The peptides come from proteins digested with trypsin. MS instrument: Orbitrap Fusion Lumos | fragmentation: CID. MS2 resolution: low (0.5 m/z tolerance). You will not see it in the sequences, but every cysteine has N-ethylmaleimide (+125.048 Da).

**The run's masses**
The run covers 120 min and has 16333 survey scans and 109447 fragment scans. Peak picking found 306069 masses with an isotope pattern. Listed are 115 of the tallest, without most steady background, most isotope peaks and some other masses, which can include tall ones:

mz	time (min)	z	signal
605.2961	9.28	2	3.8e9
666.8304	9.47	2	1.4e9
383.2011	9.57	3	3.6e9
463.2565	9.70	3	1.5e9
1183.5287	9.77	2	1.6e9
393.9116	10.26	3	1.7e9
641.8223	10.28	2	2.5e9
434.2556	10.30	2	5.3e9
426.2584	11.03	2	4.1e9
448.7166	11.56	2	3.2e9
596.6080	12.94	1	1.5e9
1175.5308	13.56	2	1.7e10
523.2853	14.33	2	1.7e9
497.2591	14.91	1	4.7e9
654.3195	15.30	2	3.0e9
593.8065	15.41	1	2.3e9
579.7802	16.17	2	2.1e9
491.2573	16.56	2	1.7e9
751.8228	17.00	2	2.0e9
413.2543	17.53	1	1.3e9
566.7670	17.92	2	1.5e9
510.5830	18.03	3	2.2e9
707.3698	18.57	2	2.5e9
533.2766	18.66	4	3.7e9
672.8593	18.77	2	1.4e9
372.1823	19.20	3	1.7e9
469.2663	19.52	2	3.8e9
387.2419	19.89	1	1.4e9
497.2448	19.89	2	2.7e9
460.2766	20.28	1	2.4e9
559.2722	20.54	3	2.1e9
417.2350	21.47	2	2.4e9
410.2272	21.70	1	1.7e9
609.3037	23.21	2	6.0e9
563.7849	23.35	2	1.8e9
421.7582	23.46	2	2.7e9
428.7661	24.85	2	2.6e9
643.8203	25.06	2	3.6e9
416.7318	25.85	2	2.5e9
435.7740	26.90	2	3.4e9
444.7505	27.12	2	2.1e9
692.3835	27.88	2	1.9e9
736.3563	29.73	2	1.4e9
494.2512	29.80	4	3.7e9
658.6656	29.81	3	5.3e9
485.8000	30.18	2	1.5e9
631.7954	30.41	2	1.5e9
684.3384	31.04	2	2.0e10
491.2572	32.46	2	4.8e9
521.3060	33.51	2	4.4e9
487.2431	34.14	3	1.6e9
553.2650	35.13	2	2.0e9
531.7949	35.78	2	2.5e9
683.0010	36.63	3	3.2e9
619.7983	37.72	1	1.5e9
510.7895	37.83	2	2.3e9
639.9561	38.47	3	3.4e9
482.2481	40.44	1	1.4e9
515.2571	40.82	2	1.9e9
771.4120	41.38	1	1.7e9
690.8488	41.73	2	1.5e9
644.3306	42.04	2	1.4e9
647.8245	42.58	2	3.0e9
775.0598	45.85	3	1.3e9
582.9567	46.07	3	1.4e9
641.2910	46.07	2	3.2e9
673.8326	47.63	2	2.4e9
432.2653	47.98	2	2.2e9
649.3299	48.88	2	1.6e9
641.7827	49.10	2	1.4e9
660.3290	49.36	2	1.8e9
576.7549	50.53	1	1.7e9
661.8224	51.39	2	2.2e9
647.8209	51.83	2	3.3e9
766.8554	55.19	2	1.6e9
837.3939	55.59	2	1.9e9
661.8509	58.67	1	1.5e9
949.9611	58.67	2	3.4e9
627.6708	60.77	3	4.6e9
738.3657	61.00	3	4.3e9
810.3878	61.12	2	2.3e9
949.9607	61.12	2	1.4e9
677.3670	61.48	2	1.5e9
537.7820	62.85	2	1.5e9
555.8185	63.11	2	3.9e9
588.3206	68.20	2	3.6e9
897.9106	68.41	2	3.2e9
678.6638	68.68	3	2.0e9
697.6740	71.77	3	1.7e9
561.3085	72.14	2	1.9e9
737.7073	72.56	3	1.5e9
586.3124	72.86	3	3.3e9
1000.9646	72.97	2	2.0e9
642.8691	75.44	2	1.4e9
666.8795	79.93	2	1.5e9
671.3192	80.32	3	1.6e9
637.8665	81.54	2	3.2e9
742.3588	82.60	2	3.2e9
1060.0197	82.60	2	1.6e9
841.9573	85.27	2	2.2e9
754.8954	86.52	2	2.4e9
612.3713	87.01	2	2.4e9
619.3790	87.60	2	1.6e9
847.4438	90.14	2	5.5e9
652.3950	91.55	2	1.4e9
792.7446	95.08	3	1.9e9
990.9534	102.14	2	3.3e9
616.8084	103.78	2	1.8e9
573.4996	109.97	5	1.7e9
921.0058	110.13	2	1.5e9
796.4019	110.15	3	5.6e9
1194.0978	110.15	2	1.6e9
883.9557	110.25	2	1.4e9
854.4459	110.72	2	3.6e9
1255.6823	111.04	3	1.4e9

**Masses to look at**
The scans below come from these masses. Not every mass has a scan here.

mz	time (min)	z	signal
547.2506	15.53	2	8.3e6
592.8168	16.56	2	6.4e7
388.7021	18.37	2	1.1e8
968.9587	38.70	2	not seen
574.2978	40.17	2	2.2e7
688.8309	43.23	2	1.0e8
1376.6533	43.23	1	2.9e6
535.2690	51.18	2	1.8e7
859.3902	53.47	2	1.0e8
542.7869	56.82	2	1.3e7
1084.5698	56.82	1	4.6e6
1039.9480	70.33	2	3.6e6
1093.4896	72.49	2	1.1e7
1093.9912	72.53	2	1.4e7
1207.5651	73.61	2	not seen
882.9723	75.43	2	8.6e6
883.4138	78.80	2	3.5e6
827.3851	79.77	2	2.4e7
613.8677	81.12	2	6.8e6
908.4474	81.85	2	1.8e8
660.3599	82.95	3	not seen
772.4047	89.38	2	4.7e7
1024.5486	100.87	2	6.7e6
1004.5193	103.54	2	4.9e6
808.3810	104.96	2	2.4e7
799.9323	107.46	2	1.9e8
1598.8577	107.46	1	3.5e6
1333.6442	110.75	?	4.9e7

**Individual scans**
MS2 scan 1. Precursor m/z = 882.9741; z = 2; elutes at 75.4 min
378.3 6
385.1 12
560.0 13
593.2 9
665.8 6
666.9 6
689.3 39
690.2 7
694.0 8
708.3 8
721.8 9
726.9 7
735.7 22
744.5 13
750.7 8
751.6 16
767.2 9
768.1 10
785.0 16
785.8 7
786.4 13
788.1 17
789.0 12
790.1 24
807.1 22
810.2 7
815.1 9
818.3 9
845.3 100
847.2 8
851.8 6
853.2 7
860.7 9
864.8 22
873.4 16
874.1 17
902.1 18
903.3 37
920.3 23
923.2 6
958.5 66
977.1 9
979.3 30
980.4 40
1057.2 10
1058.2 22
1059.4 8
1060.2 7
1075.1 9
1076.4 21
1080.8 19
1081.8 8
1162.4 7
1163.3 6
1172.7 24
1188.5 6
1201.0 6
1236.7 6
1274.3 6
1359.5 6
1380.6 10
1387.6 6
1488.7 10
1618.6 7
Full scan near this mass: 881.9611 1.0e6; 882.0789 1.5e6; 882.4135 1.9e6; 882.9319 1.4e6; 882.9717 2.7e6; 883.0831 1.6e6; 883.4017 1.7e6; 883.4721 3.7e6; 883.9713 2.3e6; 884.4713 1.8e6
Identified fragments:
* 560.0 = y6
* 689.3 = y7 +E
* 788.1 = y8 +V
* 845.3 = y9 +G
* 958.5 = y10 +I
* 1172.7 = y12 +DV
* 1387.6 = y14 +NT
* 1488.7 = y15 +T
* 378.3 = b3 +LYT
* 593.2 = b5 +NT
* 708.3 = b6 +D
* 807.1 = b7 +V
* 920.3 = b8 +I
* 977.1 = b9 +G
* 1076.4 = b10 +V
* 1618.6 = b16
* 790.1 = b7-NH3
* 903.3 = b8-NH3
* 1059.4 = b10-NH3
* 1188.5 = b11-NH3
* 1359.5 = b13-H2O
* 874.1 = p-H2O++
Sequences that fit:
#1 LYTNTDVIGVETAGALK, probability 0.99

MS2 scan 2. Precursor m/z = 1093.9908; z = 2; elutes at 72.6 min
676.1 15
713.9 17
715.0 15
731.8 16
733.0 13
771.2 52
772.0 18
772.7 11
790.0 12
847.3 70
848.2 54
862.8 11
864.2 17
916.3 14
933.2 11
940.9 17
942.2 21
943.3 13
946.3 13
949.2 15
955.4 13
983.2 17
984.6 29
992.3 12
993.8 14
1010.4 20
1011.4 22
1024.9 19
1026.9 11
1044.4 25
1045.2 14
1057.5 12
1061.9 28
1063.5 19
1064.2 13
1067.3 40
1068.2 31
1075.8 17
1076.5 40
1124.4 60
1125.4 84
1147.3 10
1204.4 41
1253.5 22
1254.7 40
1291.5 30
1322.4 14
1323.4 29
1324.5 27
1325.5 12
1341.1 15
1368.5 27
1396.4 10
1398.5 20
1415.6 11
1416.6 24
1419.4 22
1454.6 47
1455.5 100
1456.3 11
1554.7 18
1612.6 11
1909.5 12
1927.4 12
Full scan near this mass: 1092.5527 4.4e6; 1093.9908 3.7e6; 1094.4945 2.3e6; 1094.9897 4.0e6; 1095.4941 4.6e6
Identified fragments:
* 676.1 = y6
* 790.0 = y7 +N
* 847.3 = y8 +G
* 1010.4 = y9 +Y
* 1067.3 = y10 +G
* 1124.4 = y11 +G
* 1253.5 = y12 +E
* 1454.6 = y14 +SN
* 933.2 = b8
* 1396.4 = b13
* 992.3 = y9-H2O
* 916.3 = b8-NH3
* 1322.4 = b12-NH3
* 1909.5 = b18-NH3
* 1068.2 = y10 M+1
Sequences that fit:
#1 SMACDVSNEGGYGNTTTLLK at M+1, probability 0.90

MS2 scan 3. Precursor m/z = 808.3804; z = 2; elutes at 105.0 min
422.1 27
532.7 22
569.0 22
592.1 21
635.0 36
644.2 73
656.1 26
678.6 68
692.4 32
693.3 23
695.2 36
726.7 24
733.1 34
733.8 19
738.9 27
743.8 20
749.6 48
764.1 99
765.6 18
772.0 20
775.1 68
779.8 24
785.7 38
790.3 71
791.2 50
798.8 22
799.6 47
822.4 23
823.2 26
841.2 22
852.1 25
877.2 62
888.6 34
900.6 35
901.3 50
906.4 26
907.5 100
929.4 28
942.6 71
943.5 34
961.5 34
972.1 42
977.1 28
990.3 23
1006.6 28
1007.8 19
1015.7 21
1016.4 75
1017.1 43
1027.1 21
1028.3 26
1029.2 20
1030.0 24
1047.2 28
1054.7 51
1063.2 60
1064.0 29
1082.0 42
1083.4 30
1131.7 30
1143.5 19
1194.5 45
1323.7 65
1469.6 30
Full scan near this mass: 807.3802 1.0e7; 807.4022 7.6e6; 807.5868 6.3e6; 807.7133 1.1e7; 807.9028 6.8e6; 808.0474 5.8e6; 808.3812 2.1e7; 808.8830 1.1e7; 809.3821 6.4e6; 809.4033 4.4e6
Identified fragments:
* 635.0 = y5
* 764.1 = y6 +E
* 877.2 = y7 +L
* 1063.2 = y9 +GE
* 1194.5 = y10 +M
* 726.7 = y12++ +EE
* 422.1 = b3 +YEE
* 738.9 = b6 +MGE
* 852.1 = b7 +L
* 1064.0 = y9 M+1
Sequences that fit:
#1 YEEMGELEFDILK, probability 0.99

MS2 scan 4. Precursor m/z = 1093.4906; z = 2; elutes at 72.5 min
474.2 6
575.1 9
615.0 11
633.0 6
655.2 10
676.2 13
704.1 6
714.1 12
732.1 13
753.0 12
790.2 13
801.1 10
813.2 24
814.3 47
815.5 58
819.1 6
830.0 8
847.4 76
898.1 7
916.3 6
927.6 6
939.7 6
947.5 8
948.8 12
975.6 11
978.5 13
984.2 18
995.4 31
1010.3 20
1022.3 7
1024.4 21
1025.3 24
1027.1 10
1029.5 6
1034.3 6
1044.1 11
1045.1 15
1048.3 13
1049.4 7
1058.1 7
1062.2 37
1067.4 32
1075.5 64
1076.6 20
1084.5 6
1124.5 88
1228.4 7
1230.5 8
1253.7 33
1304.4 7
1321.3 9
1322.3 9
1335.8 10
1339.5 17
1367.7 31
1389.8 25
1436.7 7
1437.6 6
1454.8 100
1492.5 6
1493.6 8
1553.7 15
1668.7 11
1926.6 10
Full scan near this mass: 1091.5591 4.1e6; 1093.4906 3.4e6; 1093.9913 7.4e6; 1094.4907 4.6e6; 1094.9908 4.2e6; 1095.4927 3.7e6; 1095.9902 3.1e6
Identified fragments:
* 474.2 = y4
* 575.1 = y5 +T
* 676.2 = y6 +T
* 790.2 = y7 +N
* 847.4 = y8 +G
* 1010.3 = y9 +Y
* 1067.4 = y10 +G
* 1124.5 = y11 +G
* 1253.7 = y12 +E
* 1367.7 = y13 +N
* 1454.8 = y14 +S
* 1553.7 = y15 +V
* 1668.7 = y16 +D
* 948.8 = y17++ +C
* 984.2 = y18++ +A
* 633.0 = b5
* 732.1 = b6 +V
* 819.1 = b7 +S
* 1062.2 = b9 +NE
* 1339.5 = b12 +GGY
* 1926.6 = b18
* 1436.7 = y14-H2O
* 975.6 = y18-H2O++
* 615.0 = b5-H2O
* 714.1 = b6-H2O
* 801.1 = b7-H2O
* 916.3 = b8-NH3
* 1045.1 = b9-NH3
* 1321.3 = b12-H2O
* 1322.3 = b12-NH3
* 1492.5 = b14-H2O
* 1493.6 = b14-NH3
* 704.1 = a6
* 1034.3 = a9
* 1084.5 = p-H2O++
Sequences that fit:
#1 SMACDVSNEGGYGNTTTLLK, probability 0.99

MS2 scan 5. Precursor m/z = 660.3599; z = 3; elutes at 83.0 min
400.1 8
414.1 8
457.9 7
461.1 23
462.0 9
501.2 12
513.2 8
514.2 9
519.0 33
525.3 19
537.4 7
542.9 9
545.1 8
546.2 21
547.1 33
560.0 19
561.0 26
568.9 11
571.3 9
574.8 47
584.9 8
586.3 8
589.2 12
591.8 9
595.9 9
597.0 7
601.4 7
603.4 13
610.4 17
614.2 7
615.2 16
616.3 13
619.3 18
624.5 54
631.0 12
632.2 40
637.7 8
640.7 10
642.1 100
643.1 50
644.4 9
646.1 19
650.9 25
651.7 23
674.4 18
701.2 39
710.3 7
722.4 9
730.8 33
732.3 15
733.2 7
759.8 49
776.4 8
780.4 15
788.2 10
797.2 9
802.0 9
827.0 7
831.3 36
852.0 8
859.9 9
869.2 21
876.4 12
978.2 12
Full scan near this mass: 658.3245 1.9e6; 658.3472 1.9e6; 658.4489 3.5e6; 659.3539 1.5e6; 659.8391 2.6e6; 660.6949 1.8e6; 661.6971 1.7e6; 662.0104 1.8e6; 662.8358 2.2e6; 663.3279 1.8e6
Identified fragments:
* 461.1 = y4
* 560.0 = y5 +V
* 631.0 = y6 +A
* 732.3 = y7 +T
* 831.3 = y8 +V
* 595.9 = y11++ +FIV
* 525.3 = b9++
* 574.8 = b10++ +V
* 624.5 = b11++ +V
* 710.3 = b13++ +TA
* 759.8 = b14++ +V
* 788.2 = b15++ +G
* 614.2 = y6-NH3
* 414.1 = b4-H2O
* 701.2 = b13-H2O++
* 462.0 = y4 M+1
* 733.2 = y7 M+1
Sequences that fit:
#1 TMAKPPYFIVVTAVGQEK, probability 0.95

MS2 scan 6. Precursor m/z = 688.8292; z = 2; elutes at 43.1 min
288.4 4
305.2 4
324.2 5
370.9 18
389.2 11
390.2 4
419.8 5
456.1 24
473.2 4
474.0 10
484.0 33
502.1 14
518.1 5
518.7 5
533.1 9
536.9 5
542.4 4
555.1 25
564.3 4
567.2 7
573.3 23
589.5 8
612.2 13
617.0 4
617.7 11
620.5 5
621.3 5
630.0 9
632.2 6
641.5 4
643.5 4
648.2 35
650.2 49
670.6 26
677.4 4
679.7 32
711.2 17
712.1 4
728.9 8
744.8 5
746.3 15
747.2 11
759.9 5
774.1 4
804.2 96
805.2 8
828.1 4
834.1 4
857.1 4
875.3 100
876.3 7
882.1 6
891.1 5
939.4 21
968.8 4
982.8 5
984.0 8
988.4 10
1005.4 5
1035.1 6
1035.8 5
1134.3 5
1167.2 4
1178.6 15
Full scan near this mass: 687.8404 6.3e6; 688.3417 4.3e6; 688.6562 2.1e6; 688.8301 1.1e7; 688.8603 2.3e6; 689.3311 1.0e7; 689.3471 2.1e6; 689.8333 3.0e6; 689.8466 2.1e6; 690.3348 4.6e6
Identified fragments:
* 305.2 = y3 +TGK
* 533.1 = y5 +DL
* 648.2 = y6 +D
* 747.2 = y7 +V
* 804.2 = y8 +G
* 875.3 = y9 +A
* 988.4 = y10 +I
* 502.1 = b5
* 573.3 = b6 +A
* 630.0 = b7 +G
* 370.9 = b4-H2O
* 484.0 = b5-H2O
* 555.1 = b6-H2O
* 612.2 = b7-H2O
* 711.2 = b8-H2O
* 474.0 = a5
* 679.7 = p-H2O++
* 712.1 = b8-H2O M+1
* 805.2 = y8 M+1
* 876.3 = y9 M+1
Sequences that fit:
#1 EGSDIAGVDDLTGK, probability 0.99

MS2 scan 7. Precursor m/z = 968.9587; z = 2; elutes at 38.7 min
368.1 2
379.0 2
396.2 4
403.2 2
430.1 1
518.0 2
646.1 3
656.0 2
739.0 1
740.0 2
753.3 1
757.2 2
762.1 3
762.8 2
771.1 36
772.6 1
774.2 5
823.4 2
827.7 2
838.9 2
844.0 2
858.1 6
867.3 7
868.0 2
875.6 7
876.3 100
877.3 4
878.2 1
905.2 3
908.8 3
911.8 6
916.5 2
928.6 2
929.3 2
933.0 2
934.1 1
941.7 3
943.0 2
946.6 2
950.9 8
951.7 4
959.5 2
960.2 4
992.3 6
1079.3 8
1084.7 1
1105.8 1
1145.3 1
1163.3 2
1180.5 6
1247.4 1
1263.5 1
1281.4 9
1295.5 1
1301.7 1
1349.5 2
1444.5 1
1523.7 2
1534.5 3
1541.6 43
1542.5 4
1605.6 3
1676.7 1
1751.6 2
Identified fragments:
* 403.2 = y4
* 646.1 = y6 +QD
* 774.2 = y7 +Q
* 905.2 = y8 +M
* 992.3 = y9 +S
* 1079.3 = y10 +S
* 1281.4 = y12 +TT
* 1541.6 = y14 +PY
* 771.1 = y14++
* 876.3 = y16++ +PL
* 911.8 = y17++ +A
* 396.2 = b4
* 1534.5 = b14
* 1605.6 = b15 +A
* 762.1 = y14-H2O++
* 867.3 = y16-H2O++
* 379.0 = b4-NH3
* 368.1 = a4
* 1542.5 = y14 M+1
Sequences that fit:
#1 NAPLPYTTSSMQQDAANK, probability 0.99

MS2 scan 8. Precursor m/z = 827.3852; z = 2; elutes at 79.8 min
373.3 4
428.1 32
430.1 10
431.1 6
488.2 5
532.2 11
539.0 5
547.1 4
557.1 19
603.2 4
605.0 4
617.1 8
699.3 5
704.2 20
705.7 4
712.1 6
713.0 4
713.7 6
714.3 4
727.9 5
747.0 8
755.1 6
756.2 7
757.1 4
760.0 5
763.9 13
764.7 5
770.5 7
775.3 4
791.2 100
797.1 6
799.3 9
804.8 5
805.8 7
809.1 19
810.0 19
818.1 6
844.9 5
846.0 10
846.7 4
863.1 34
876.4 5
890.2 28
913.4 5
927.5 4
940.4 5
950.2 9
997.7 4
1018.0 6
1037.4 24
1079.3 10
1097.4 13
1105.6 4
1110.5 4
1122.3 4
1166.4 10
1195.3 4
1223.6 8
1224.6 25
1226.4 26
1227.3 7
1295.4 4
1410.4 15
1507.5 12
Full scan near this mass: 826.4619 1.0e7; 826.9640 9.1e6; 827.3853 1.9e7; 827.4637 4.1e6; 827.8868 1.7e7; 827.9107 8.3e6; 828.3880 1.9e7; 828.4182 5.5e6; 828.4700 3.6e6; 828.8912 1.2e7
Identified fragments:
* 428.1 = y4
* 557.1 = y5 +E
* 704.2 = y6 +F
* 791.2 = y7 +S
* 890.2 = y8 +V
* 1037.4 = y9 +F
* 1166.4 = y10 +E
* 1410.4 = y12 +DE
* 705.7 = y12++
* 617.1 = b5
* 763.9 = b6 +F
* 863.1 = b7 +V
* 950.2 = b8 +S
* 1097.4 = b9 +F
* 1226.4 = b10 +E
* 1507.5 = b13 +PAL
* 539.0 = y5-H2O
* 747.0 = b6-NH3
* 846.0 = b7-NH3
* 1079.3 = b9-H2O
* 764.7 = b6 M+1
* 1227.3 = b10 M+1
Sequences that fit:
#1 NEDEEFVSFEPALK, probability 0.99

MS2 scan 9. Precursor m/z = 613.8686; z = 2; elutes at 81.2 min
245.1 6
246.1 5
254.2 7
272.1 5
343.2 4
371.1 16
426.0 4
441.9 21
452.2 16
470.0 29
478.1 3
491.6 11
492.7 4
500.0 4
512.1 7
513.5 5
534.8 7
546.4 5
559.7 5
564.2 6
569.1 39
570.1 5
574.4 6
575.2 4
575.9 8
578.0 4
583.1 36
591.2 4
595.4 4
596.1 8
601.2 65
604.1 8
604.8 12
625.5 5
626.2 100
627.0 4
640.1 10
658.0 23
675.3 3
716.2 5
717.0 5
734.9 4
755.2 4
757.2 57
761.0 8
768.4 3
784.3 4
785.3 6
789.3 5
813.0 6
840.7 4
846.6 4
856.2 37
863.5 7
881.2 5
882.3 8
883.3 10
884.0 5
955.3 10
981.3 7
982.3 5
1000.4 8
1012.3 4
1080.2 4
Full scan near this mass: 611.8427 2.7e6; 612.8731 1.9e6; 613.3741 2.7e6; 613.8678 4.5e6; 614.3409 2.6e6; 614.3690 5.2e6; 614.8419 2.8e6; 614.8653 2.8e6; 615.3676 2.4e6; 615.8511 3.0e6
Identified fragments:
* 569.1 = y5
* 626.2 = y6 +G
* 757.2 = y7 +M
* 856.2 = y8 +V
* 955.3 = y9 +V
* 371.1 = b4
* 470.0 = b5 +V
* 601.2 = b6 +M
* 755.2 = b8 +GP
* 981.3 = b10 +IL
* 452.2 = b5-H2O
* 583.1 = b6-H2O
* 640.1 = b7-H2O
* 441.9 = a5
* 604.8 = p-H2O++
* 570.1 = y5 M+1
* 627.0 = y6 M+1
* 982.3 = b10 M+1
Sequences that fit:
#1 ASIVVMGPILAR, probability 0.99

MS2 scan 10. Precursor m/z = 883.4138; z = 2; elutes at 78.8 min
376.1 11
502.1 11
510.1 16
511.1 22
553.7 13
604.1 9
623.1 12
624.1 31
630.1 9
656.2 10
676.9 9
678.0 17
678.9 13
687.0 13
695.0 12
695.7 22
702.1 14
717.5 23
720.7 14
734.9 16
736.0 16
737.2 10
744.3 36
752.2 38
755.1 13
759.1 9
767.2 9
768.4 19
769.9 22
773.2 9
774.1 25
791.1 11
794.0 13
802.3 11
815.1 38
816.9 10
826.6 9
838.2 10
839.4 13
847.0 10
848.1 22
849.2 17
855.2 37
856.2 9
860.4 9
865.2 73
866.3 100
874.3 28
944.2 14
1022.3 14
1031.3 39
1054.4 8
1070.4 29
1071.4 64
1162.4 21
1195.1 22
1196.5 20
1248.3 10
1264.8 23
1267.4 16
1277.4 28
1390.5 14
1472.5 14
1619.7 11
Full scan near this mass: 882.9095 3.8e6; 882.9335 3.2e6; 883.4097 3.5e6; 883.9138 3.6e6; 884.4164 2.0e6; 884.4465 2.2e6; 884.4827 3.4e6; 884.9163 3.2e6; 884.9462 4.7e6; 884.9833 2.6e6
Identified fragments:
* 502.1 = y4
* 630.1 = y5 +Q
* 744.3 = y7 +GG
* 815.1 = y8 +A
* 944.2 = y9 +E
* 1031.3 = y10 +S
* 1162.4 = y11 +M
* 1277.4 = y12 +D
* 1390.5 = y13 +L
* 695.7 = y13++
* 752.2 = y14++ +L
* 376.1 = b3 +DFL
* 604.1 = b5 +LD
* 1022.3 = b9
* 1472.5 = b14
* 874.3 = p-H2O++
Sequences that fit:
#1 DFLLDMSEAGGQAHFK, probability 0.99

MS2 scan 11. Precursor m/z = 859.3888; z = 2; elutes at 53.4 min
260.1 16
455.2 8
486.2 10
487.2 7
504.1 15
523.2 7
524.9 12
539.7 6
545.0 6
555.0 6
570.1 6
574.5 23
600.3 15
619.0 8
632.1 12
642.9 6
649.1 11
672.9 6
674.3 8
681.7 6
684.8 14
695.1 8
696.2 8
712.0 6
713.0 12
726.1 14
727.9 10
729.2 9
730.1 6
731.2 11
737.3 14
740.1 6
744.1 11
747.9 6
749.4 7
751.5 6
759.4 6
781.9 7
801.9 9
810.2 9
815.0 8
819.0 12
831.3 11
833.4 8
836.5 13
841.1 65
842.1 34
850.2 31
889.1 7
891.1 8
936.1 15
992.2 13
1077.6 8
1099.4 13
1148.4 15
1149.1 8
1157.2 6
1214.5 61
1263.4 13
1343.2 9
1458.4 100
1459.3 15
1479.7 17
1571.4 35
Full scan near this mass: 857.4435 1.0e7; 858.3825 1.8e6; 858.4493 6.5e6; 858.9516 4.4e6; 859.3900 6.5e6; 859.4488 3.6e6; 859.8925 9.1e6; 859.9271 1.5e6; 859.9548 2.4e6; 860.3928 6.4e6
Identified fragments:
* 260.1 = y2 +LK
* 504.1 = y4 +ED
* 619.0 = y5 +D
* 992.2 = y8 +PIY
* 1148.4 = y9 +R
* 574.5 = y9++
* 1263.4 = y10 +D
* 632.1 = y10++
* 455.2 = b3 +CPE
* 570.1 = b4 +D
* 726.1 = b5 +R
* 936.1 = b7 +PI
* 1099.4 = b8 +Y
* 1214.5 = b9 +D
* 1343.2 = b10 +E
* 1458.4 = b11 +D
* 1571.4 = b12 +L
* 486.2 = y4-H2O
* 850.2 = p-H2O++
* 1459.3 = b11 M+1
Sequences that fit:
#1 CPEDRPIYDEDLK, probability 0.99

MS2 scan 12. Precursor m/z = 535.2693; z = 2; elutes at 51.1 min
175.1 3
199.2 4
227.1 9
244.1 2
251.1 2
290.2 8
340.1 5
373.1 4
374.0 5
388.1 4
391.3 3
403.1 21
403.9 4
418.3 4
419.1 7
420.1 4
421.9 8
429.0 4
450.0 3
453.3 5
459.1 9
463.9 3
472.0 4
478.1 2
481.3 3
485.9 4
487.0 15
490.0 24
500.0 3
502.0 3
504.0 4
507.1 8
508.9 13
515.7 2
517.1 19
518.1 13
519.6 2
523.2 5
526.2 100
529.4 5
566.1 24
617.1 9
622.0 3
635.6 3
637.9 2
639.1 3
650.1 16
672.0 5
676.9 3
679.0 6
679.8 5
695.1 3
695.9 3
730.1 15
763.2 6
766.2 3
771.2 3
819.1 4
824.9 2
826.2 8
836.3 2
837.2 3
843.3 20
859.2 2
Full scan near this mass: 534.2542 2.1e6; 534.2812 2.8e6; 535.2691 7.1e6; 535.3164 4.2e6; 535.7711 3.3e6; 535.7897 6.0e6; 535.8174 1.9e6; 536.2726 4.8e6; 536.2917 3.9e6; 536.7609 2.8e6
Identified fragments:
* 175.1 = y1 +R
* 290.2 = y2 +D
* 403.1 = y3 +I
* 566.1 = y4 +Y
* 826.2 = y6 +FL
* 504.0 = b4
* 373.1 = b3-H2O
* 374.0 = b3-NH3
* 487.0 = b4-NH3
* 650.1 = b5-NH3
* 763.2 = b6-NH3
* 526.2 = p-H2O++
* 403.9 = y3 M+1
Sequences that fit:
#1 QDFLYIDR, probability 0.90

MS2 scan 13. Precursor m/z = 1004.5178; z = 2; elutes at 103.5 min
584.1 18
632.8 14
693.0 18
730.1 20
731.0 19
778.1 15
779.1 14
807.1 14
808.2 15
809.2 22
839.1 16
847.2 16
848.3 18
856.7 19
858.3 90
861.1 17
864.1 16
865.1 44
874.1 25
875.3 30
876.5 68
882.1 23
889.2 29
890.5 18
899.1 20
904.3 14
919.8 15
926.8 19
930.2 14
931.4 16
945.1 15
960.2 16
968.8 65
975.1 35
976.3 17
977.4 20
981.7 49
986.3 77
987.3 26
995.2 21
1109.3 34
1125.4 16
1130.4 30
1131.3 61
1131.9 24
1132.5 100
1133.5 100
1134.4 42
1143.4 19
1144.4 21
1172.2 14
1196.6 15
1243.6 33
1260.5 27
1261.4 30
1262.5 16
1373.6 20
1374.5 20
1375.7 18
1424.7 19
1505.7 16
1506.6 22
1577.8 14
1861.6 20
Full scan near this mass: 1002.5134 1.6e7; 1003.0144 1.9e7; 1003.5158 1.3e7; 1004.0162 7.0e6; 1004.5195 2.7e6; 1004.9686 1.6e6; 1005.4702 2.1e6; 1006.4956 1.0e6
Identified fragments: no assignments
Sequences that fit: unidentified

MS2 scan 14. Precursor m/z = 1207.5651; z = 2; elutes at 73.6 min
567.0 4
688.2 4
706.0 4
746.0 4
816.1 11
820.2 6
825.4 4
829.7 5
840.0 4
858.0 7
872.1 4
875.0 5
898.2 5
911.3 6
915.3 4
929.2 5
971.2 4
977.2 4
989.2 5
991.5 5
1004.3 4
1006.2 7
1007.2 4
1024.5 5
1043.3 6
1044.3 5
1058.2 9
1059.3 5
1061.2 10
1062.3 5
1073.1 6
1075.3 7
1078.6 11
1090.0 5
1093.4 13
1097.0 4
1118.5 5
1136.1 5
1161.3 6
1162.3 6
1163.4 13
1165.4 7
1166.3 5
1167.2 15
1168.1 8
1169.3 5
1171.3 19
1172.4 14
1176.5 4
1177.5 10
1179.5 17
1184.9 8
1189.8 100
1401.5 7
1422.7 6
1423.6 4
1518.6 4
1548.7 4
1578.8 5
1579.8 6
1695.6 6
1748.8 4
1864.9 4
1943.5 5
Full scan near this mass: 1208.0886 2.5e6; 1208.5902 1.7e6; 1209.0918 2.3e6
Identified fragments: no assignments
Sequences that fit: not identified

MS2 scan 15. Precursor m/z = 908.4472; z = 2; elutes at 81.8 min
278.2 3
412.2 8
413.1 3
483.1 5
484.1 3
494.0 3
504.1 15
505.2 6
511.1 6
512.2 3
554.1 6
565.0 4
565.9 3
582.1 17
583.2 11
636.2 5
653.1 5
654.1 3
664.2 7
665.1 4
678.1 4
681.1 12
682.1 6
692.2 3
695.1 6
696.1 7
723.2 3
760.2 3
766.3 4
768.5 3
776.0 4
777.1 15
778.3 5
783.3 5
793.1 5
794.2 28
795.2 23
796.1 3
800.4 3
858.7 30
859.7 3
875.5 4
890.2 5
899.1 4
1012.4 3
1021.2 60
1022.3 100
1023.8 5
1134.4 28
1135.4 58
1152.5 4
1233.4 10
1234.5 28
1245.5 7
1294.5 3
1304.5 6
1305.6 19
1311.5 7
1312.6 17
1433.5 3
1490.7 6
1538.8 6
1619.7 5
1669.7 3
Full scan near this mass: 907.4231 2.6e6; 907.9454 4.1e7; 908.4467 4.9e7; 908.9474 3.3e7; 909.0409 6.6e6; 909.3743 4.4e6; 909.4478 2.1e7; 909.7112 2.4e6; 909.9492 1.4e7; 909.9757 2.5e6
Identified fragments: no assignments
Sequences that fit: no peptide assigned

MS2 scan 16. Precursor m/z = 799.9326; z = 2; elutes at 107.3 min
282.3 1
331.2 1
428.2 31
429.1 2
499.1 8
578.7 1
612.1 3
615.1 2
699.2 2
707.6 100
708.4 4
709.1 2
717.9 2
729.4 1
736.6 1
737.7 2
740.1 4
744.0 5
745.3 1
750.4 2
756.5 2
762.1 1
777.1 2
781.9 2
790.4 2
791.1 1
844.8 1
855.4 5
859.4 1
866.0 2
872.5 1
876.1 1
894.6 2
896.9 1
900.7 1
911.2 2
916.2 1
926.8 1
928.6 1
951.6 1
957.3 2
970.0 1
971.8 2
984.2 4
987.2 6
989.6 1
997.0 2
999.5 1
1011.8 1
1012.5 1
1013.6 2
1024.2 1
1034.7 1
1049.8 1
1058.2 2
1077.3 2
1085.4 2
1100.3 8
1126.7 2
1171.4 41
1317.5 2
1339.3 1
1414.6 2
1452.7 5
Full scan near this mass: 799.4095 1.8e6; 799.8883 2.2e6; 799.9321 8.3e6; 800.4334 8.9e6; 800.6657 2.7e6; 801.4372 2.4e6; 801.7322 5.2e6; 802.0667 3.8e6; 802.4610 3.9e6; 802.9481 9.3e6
Identified fragments:
* 499.1 = y5
* 612.1 = y6 +I
* 740.1 = y7 +Q
* 855.4 = y8 +D
* 984.2 = y9 +E
* 1414.6 = y12 +PFW
* 707.6 = y12++
* 615.1 = b5
* 744.0 = b6 +E
* 987.2 = b8 +DQ
* 1100.3 = b9 +I
* 1171.4 = b10 +A
* 1452.7 = b13 +PAL
* 428.2 = y4 or y8++
Sequences that fit:
#1 ALPFWEDQIAPALK, probability 0.99

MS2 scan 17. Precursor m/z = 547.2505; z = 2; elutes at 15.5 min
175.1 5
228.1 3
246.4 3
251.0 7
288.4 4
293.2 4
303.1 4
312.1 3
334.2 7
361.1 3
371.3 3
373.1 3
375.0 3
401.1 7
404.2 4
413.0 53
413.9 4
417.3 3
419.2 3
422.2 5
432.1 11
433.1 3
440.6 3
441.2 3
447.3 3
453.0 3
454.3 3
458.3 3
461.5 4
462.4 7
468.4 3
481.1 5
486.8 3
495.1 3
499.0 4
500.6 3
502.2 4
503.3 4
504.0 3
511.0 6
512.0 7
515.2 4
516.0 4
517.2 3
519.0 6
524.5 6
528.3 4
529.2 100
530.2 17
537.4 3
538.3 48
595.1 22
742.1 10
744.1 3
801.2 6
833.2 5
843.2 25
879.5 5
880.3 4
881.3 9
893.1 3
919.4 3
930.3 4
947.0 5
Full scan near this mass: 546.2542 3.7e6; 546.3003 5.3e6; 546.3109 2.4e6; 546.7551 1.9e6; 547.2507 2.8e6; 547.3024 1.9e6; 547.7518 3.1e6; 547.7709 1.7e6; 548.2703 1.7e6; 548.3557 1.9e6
Identified fragments:
* 175.1 = y1 +R
* 303.1 = y2 +Q
* 432.1 = y3 +E
* 595.1 = y4 +Y
* 742.1 = y5 +F
* 843.2 = y6 +T
* 930.3 = y7 +S
* 251.0 = b2 +YS
* 499.0 = b4 +TF
* 413.0 = y6-H2O++
* 481.1 = b4-H2O
* 538.3 = p-H2O++
* 433.1 = y3 M+1
Sequences that fit:
#1 YSTFYEQR, probability 0.99

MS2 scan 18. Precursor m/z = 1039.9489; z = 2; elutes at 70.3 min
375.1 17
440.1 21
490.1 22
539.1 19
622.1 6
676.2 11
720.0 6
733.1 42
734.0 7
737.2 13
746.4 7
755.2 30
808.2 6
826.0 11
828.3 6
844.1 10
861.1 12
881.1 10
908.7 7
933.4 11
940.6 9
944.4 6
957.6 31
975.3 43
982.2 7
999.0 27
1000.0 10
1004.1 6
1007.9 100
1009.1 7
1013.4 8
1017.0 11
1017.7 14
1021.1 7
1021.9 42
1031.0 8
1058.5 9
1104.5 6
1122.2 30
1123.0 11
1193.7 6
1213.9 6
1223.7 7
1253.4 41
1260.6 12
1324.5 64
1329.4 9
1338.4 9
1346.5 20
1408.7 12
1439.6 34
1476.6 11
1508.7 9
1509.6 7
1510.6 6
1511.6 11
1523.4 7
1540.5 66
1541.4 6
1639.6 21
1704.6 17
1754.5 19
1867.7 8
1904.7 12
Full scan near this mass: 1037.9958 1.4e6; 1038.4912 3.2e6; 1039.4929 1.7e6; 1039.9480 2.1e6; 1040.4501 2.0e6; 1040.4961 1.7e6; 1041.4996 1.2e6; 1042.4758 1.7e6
Identified fragments:
* 375.1 = y3 +AER
* 490.1 = y4 +D
* 676.2 = y5 +W
* 733.1 = y6 +G
* 861.1 = y7 +Q
* 975.3 = y8 +N
* 1122.2 = y9 +M[Oxidation]
* 1253.4 = y10 +M
* 1324.5 = y11 +A
* 1439.6 = y12 +D
* 1540.5 = y13 +T
* 1639.6 = y14 +V
* 1754.5 = y15 +D
* 1867.7 = y16 +I
* 440.1 = b4
* 539.1 = b5 +V
* 755.2 = b7 +TD
* 957.6 = b9 +AM
* 1346.5 = b12 +M[Oxidation]NQ
* 1704.6 = b15 +GWD
* 1904.7 = b17 +AE
* 1523.4 = y13-NH3
* 622.1 = b6-H2O
* 737.2 = b7-H2O
* 808.2 = b8-H2O
* 1329.4 = b12-NH3
* 1031.0 = p-H2O++
* 734.0 = y6 M+1
* 1541.4 = y13 M+1
Sequences that fit:
#1 PNIDVTDAMM[Oxidation]NQGWDAER, probability 0.99

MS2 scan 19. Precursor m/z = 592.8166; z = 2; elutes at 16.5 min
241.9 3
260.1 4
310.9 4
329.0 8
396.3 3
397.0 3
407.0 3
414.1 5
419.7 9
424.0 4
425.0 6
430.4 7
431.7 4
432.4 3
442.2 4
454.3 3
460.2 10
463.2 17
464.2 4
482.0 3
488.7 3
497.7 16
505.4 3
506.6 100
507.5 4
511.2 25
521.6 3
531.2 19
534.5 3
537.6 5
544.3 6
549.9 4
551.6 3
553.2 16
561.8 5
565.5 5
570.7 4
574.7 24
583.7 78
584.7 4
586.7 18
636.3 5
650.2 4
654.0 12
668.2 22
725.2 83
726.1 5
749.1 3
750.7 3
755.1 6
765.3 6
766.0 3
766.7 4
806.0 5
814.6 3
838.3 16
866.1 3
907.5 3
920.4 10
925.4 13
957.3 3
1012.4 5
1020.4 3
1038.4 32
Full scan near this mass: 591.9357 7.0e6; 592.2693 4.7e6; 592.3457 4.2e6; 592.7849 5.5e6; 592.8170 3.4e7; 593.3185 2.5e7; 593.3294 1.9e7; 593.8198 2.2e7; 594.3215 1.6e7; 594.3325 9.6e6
Identified fragments:
* 260.1 = y2 +LK
* 531.2 = y5 +TGL
* 668.2 = y6 +H
* 725.2 = y7 +G
* 838.3 = y8 +L
* 419.7 = y8++
* 925.4 = y9 +S
* 1012.4 = y10 +S
* 506.6 = y10++
* 460.2 = b5
* 654.0 = b7 +GH
* 755.1 = b8 +T
* 1038.4 = b11 +GLL
* 650.2 = y6-H2O
* 497.7 = y10-H2O++
* 241.9 = b3-H2O
* 329.0 = b4-H2O
* 1020.4 = b11-H2O
* 463.2 = y9++ or b10++
* 583.7 = p-H2O++
* 726.1 = y7 M+1
Sequences that fit:
#1 GDSSLGHTGLLK, probability 0.99

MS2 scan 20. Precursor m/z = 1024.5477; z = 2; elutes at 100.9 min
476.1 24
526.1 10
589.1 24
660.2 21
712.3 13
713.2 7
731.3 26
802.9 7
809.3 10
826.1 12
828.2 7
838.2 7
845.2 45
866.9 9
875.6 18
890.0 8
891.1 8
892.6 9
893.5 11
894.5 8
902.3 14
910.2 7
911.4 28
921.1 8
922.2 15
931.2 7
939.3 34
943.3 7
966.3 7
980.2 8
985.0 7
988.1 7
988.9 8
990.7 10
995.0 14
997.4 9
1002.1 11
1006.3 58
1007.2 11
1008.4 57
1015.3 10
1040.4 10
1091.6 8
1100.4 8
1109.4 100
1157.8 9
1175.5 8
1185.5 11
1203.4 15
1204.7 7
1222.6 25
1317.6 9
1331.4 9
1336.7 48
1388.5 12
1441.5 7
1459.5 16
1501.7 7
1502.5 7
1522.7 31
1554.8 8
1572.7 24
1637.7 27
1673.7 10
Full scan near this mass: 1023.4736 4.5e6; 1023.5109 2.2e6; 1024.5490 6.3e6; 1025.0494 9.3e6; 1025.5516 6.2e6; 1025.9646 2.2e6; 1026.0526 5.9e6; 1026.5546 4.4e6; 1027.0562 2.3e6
Identified fragments:
* 476.1 = y4
* 589.1 = y5 +L
* 660.2 = y6 +A
* 731.3 = y7 +A
* 845.2 = y8 +N
* 1008.4 = y9 +Y
* 1109.4 = y10 +T
* 1222.6 = y11 +L
* 1336.7 = y12 +N
* 1522.7 = y14 +GE
* 1637.7 = y15 +D
* 526.1 = b5
* 712.3 = b7 +GE
* 826.1 = b8 +N
* 939.3 = b9 +L
* 1040.4 = b10 +T
* 1203.4 = b11 +Y
* 1317.6 = b12 +N
* 1388.5 = b13 +A
* 1459.5 = b14 +A
* 1572.7 = b15 +L
* 1673.7 = b16 +T
* 828.2 = y8-NH3
* 1091.6 = y10-H2O
* 1204.7 = y11-H2O
* 809.3 = b8-NH3
* 922.2 = b9-NH3
* 1185.5 = b11-H2O
* 1441.5 = b14-H2O
* 1554.8 = b15-H2O
* 1175.5 = a11
* 911.4 = y17++ or a9
* 1015.3 = p-H2O++
Sequences that fit:
#1 LIALDGENLTYNAALTEVK, probability 0.99

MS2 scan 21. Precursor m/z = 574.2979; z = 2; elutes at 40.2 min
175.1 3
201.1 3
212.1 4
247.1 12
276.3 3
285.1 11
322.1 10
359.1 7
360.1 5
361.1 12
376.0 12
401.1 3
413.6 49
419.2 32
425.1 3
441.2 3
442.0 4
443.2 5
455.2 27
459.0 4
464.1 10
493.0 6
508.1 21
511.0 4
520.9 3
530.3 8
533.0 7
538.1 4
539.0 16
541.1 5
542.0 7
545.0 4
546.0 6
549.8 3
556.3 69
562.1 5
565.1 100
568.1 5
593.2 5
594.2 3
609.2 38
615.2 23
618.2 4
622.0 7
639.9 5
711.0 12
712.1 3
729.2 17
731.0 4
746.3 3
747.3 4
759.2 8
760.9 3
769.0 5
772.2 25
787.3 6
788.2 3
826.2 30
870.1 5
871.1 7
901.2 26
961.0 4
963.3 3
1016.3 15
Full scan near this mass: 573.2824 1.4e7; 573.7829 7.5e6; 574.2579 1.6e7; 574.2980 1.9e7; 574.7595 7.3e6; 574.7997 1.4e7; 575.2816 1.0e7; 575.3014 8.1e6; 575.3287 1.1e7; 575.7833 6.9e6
Identified fragments:
* 175.1 = y1 +R
* 615.2 = y5
* 413.6 = y7++ +PN
* 464.1 = y8++ +T
* 533.0 = b5
* 455.2 = y8-H2O++
* 322.1 = y2 or b3
* 419.2 = y3 or b4
* 729.2 = y6 or b7
* 826.2 = y7 or b8
* 565.1 = p-H2O++
Sequences that fit:
#1 YGTPNPVPFR, probability 0.99

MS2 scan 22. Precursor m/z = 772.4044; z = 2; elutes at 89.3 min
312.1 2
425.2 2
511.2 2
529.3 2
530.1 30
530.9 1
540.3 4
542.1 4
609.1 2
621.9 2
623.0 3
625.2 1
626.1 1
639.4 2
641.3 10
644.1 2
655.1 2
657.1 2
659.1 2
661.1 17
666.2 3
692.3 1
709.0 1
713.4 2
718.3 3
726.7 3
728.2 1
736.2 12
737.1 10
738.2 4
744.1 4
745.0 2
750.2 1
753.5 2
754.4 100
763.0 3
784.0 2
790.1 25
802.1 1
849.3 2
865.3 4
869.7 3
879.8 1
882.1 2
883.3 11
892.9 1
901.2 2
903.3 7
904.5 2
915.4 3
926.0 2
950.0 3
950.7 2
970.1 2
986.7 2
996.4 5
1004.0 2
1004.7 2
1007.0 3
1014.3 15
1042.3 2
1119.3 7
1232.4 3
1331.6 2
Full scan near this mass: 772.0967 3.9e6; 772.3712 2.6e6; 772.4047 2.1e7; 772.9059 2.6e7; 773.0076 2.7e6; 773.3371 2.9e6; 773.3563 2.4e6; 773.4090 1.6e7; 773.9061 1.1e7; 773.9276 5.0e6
Identified fragments:
* 530.1 = y4
* 661.1 = y5 +M
* 790.1 = y6 +E
* 903.3 = y7 +I
* 1119.3 = y9 +DT
* 1232.4 = y10 +L
* 1331.6 = y11 +V
* 666.2 = y11++
* 425.2 = b4
* 540.3 = b5 +D
* 641.3 = b6 +T
* 754.4 = b7 +I
* 883.3 = b8 +E
* 1014.3 = b9 +M
* 644.1 = y5-NH3
* 736.2 = b7-H2O
* 865.3 = b8-H2O
* 996.4 = b9-H2O
* 530.9 = y4 M+1
Sequences that fit:
#1 LVVLDTIEMPEER, probability 0.99

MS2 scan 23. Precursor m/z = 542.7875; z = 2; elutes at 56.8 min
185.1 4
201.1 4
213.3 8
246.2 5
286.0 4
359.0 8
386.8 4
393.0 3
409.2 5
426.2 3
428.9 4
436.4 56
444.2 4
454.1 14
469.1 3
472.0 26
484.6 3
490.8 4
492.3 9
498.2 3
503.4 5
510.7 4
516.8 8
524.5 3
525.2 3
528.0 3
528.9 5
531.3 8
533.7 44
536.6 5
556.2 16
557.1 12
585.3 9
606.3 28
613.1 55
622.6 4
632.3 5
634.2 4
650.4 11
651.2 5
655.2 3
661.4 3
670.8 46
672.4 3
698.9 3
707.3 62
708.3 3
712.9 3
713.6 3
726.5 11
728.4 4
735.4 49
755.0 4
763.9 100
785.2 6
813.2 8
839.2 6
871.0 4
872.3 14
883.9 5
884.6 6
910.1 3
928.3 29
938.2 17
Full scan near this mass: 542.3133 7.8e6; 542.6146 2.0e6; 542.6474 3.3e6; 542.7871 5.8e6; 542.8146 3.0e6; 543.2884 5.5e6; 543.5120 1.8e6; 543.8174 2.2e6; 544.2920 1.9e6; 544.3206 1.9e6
Identified fragments:
* 409.2 = y3 +YVK
* 556.2 = y4 +F
* 613.1 = y5 +G
* 726.5 = y6 +L
* 813.2 = y7 +S
* 928.3 = y8 +D
* 359.0 = b4
* 472.0 = b5 +L
* 839.2 = b8 +GFY
* 938.2 = b9 +V
* 454.1 = b5-H2O
* 533.7 = p-H2O++
Sequences that fit:
#1 GVDSLGFYVK, probability 0.99

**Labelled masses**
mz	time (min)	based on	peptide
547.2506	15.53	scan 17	YSTFYEQR
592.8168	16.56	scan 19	GDSSLGHTGLLK
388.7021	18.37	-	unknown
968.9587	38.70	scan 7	NAPLPYTTSSMQQDAANK
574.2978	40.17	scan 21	YGTPNPVPFR
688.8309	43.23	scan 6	EGSDIAGVDDLTGK
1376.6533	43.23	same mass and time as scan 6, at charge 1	EGSDIAGVDDLTGK
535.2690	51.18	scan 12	QDFLYIDR
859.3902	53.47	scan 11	CPEDRPIYDEDLK
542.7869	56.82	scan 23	GVDSLGFYVK
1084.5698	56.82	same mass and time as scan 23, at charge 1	GVDSLGFYVK
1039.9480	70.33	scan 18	PNIDVTDAMM[Oxidation]NQGWDAER
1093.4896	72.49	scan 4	SMACDVSNEGGYGNTTTLLK
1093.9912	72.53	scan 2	SMACDVSNEGGYGNTTTLLK at M+1
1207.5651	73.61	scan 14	unknown
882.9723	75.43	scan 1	LYTNTDVIGVETAGALK
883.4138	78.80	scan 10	DFLLDMSEAGGQAHFK
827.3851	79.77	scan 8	NEDEEFVSFEPALK
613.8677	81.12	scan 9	ASIVVMGPILAR
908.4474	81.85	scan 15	unknown
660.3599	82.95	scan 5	TMAKPPYFIVVTAVGQEK
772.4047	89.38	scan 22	LVVLDTIEMPEER
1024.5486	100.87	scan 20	LIALDGENLTYNAALTEVK
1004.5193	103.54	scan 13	unknown
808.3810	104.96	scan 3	YEEMGELEFDILK
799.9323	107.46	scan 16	ALPFWEDQIAPALK
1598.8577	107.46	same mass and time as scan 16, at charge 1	ALPFWEDQIAPALK
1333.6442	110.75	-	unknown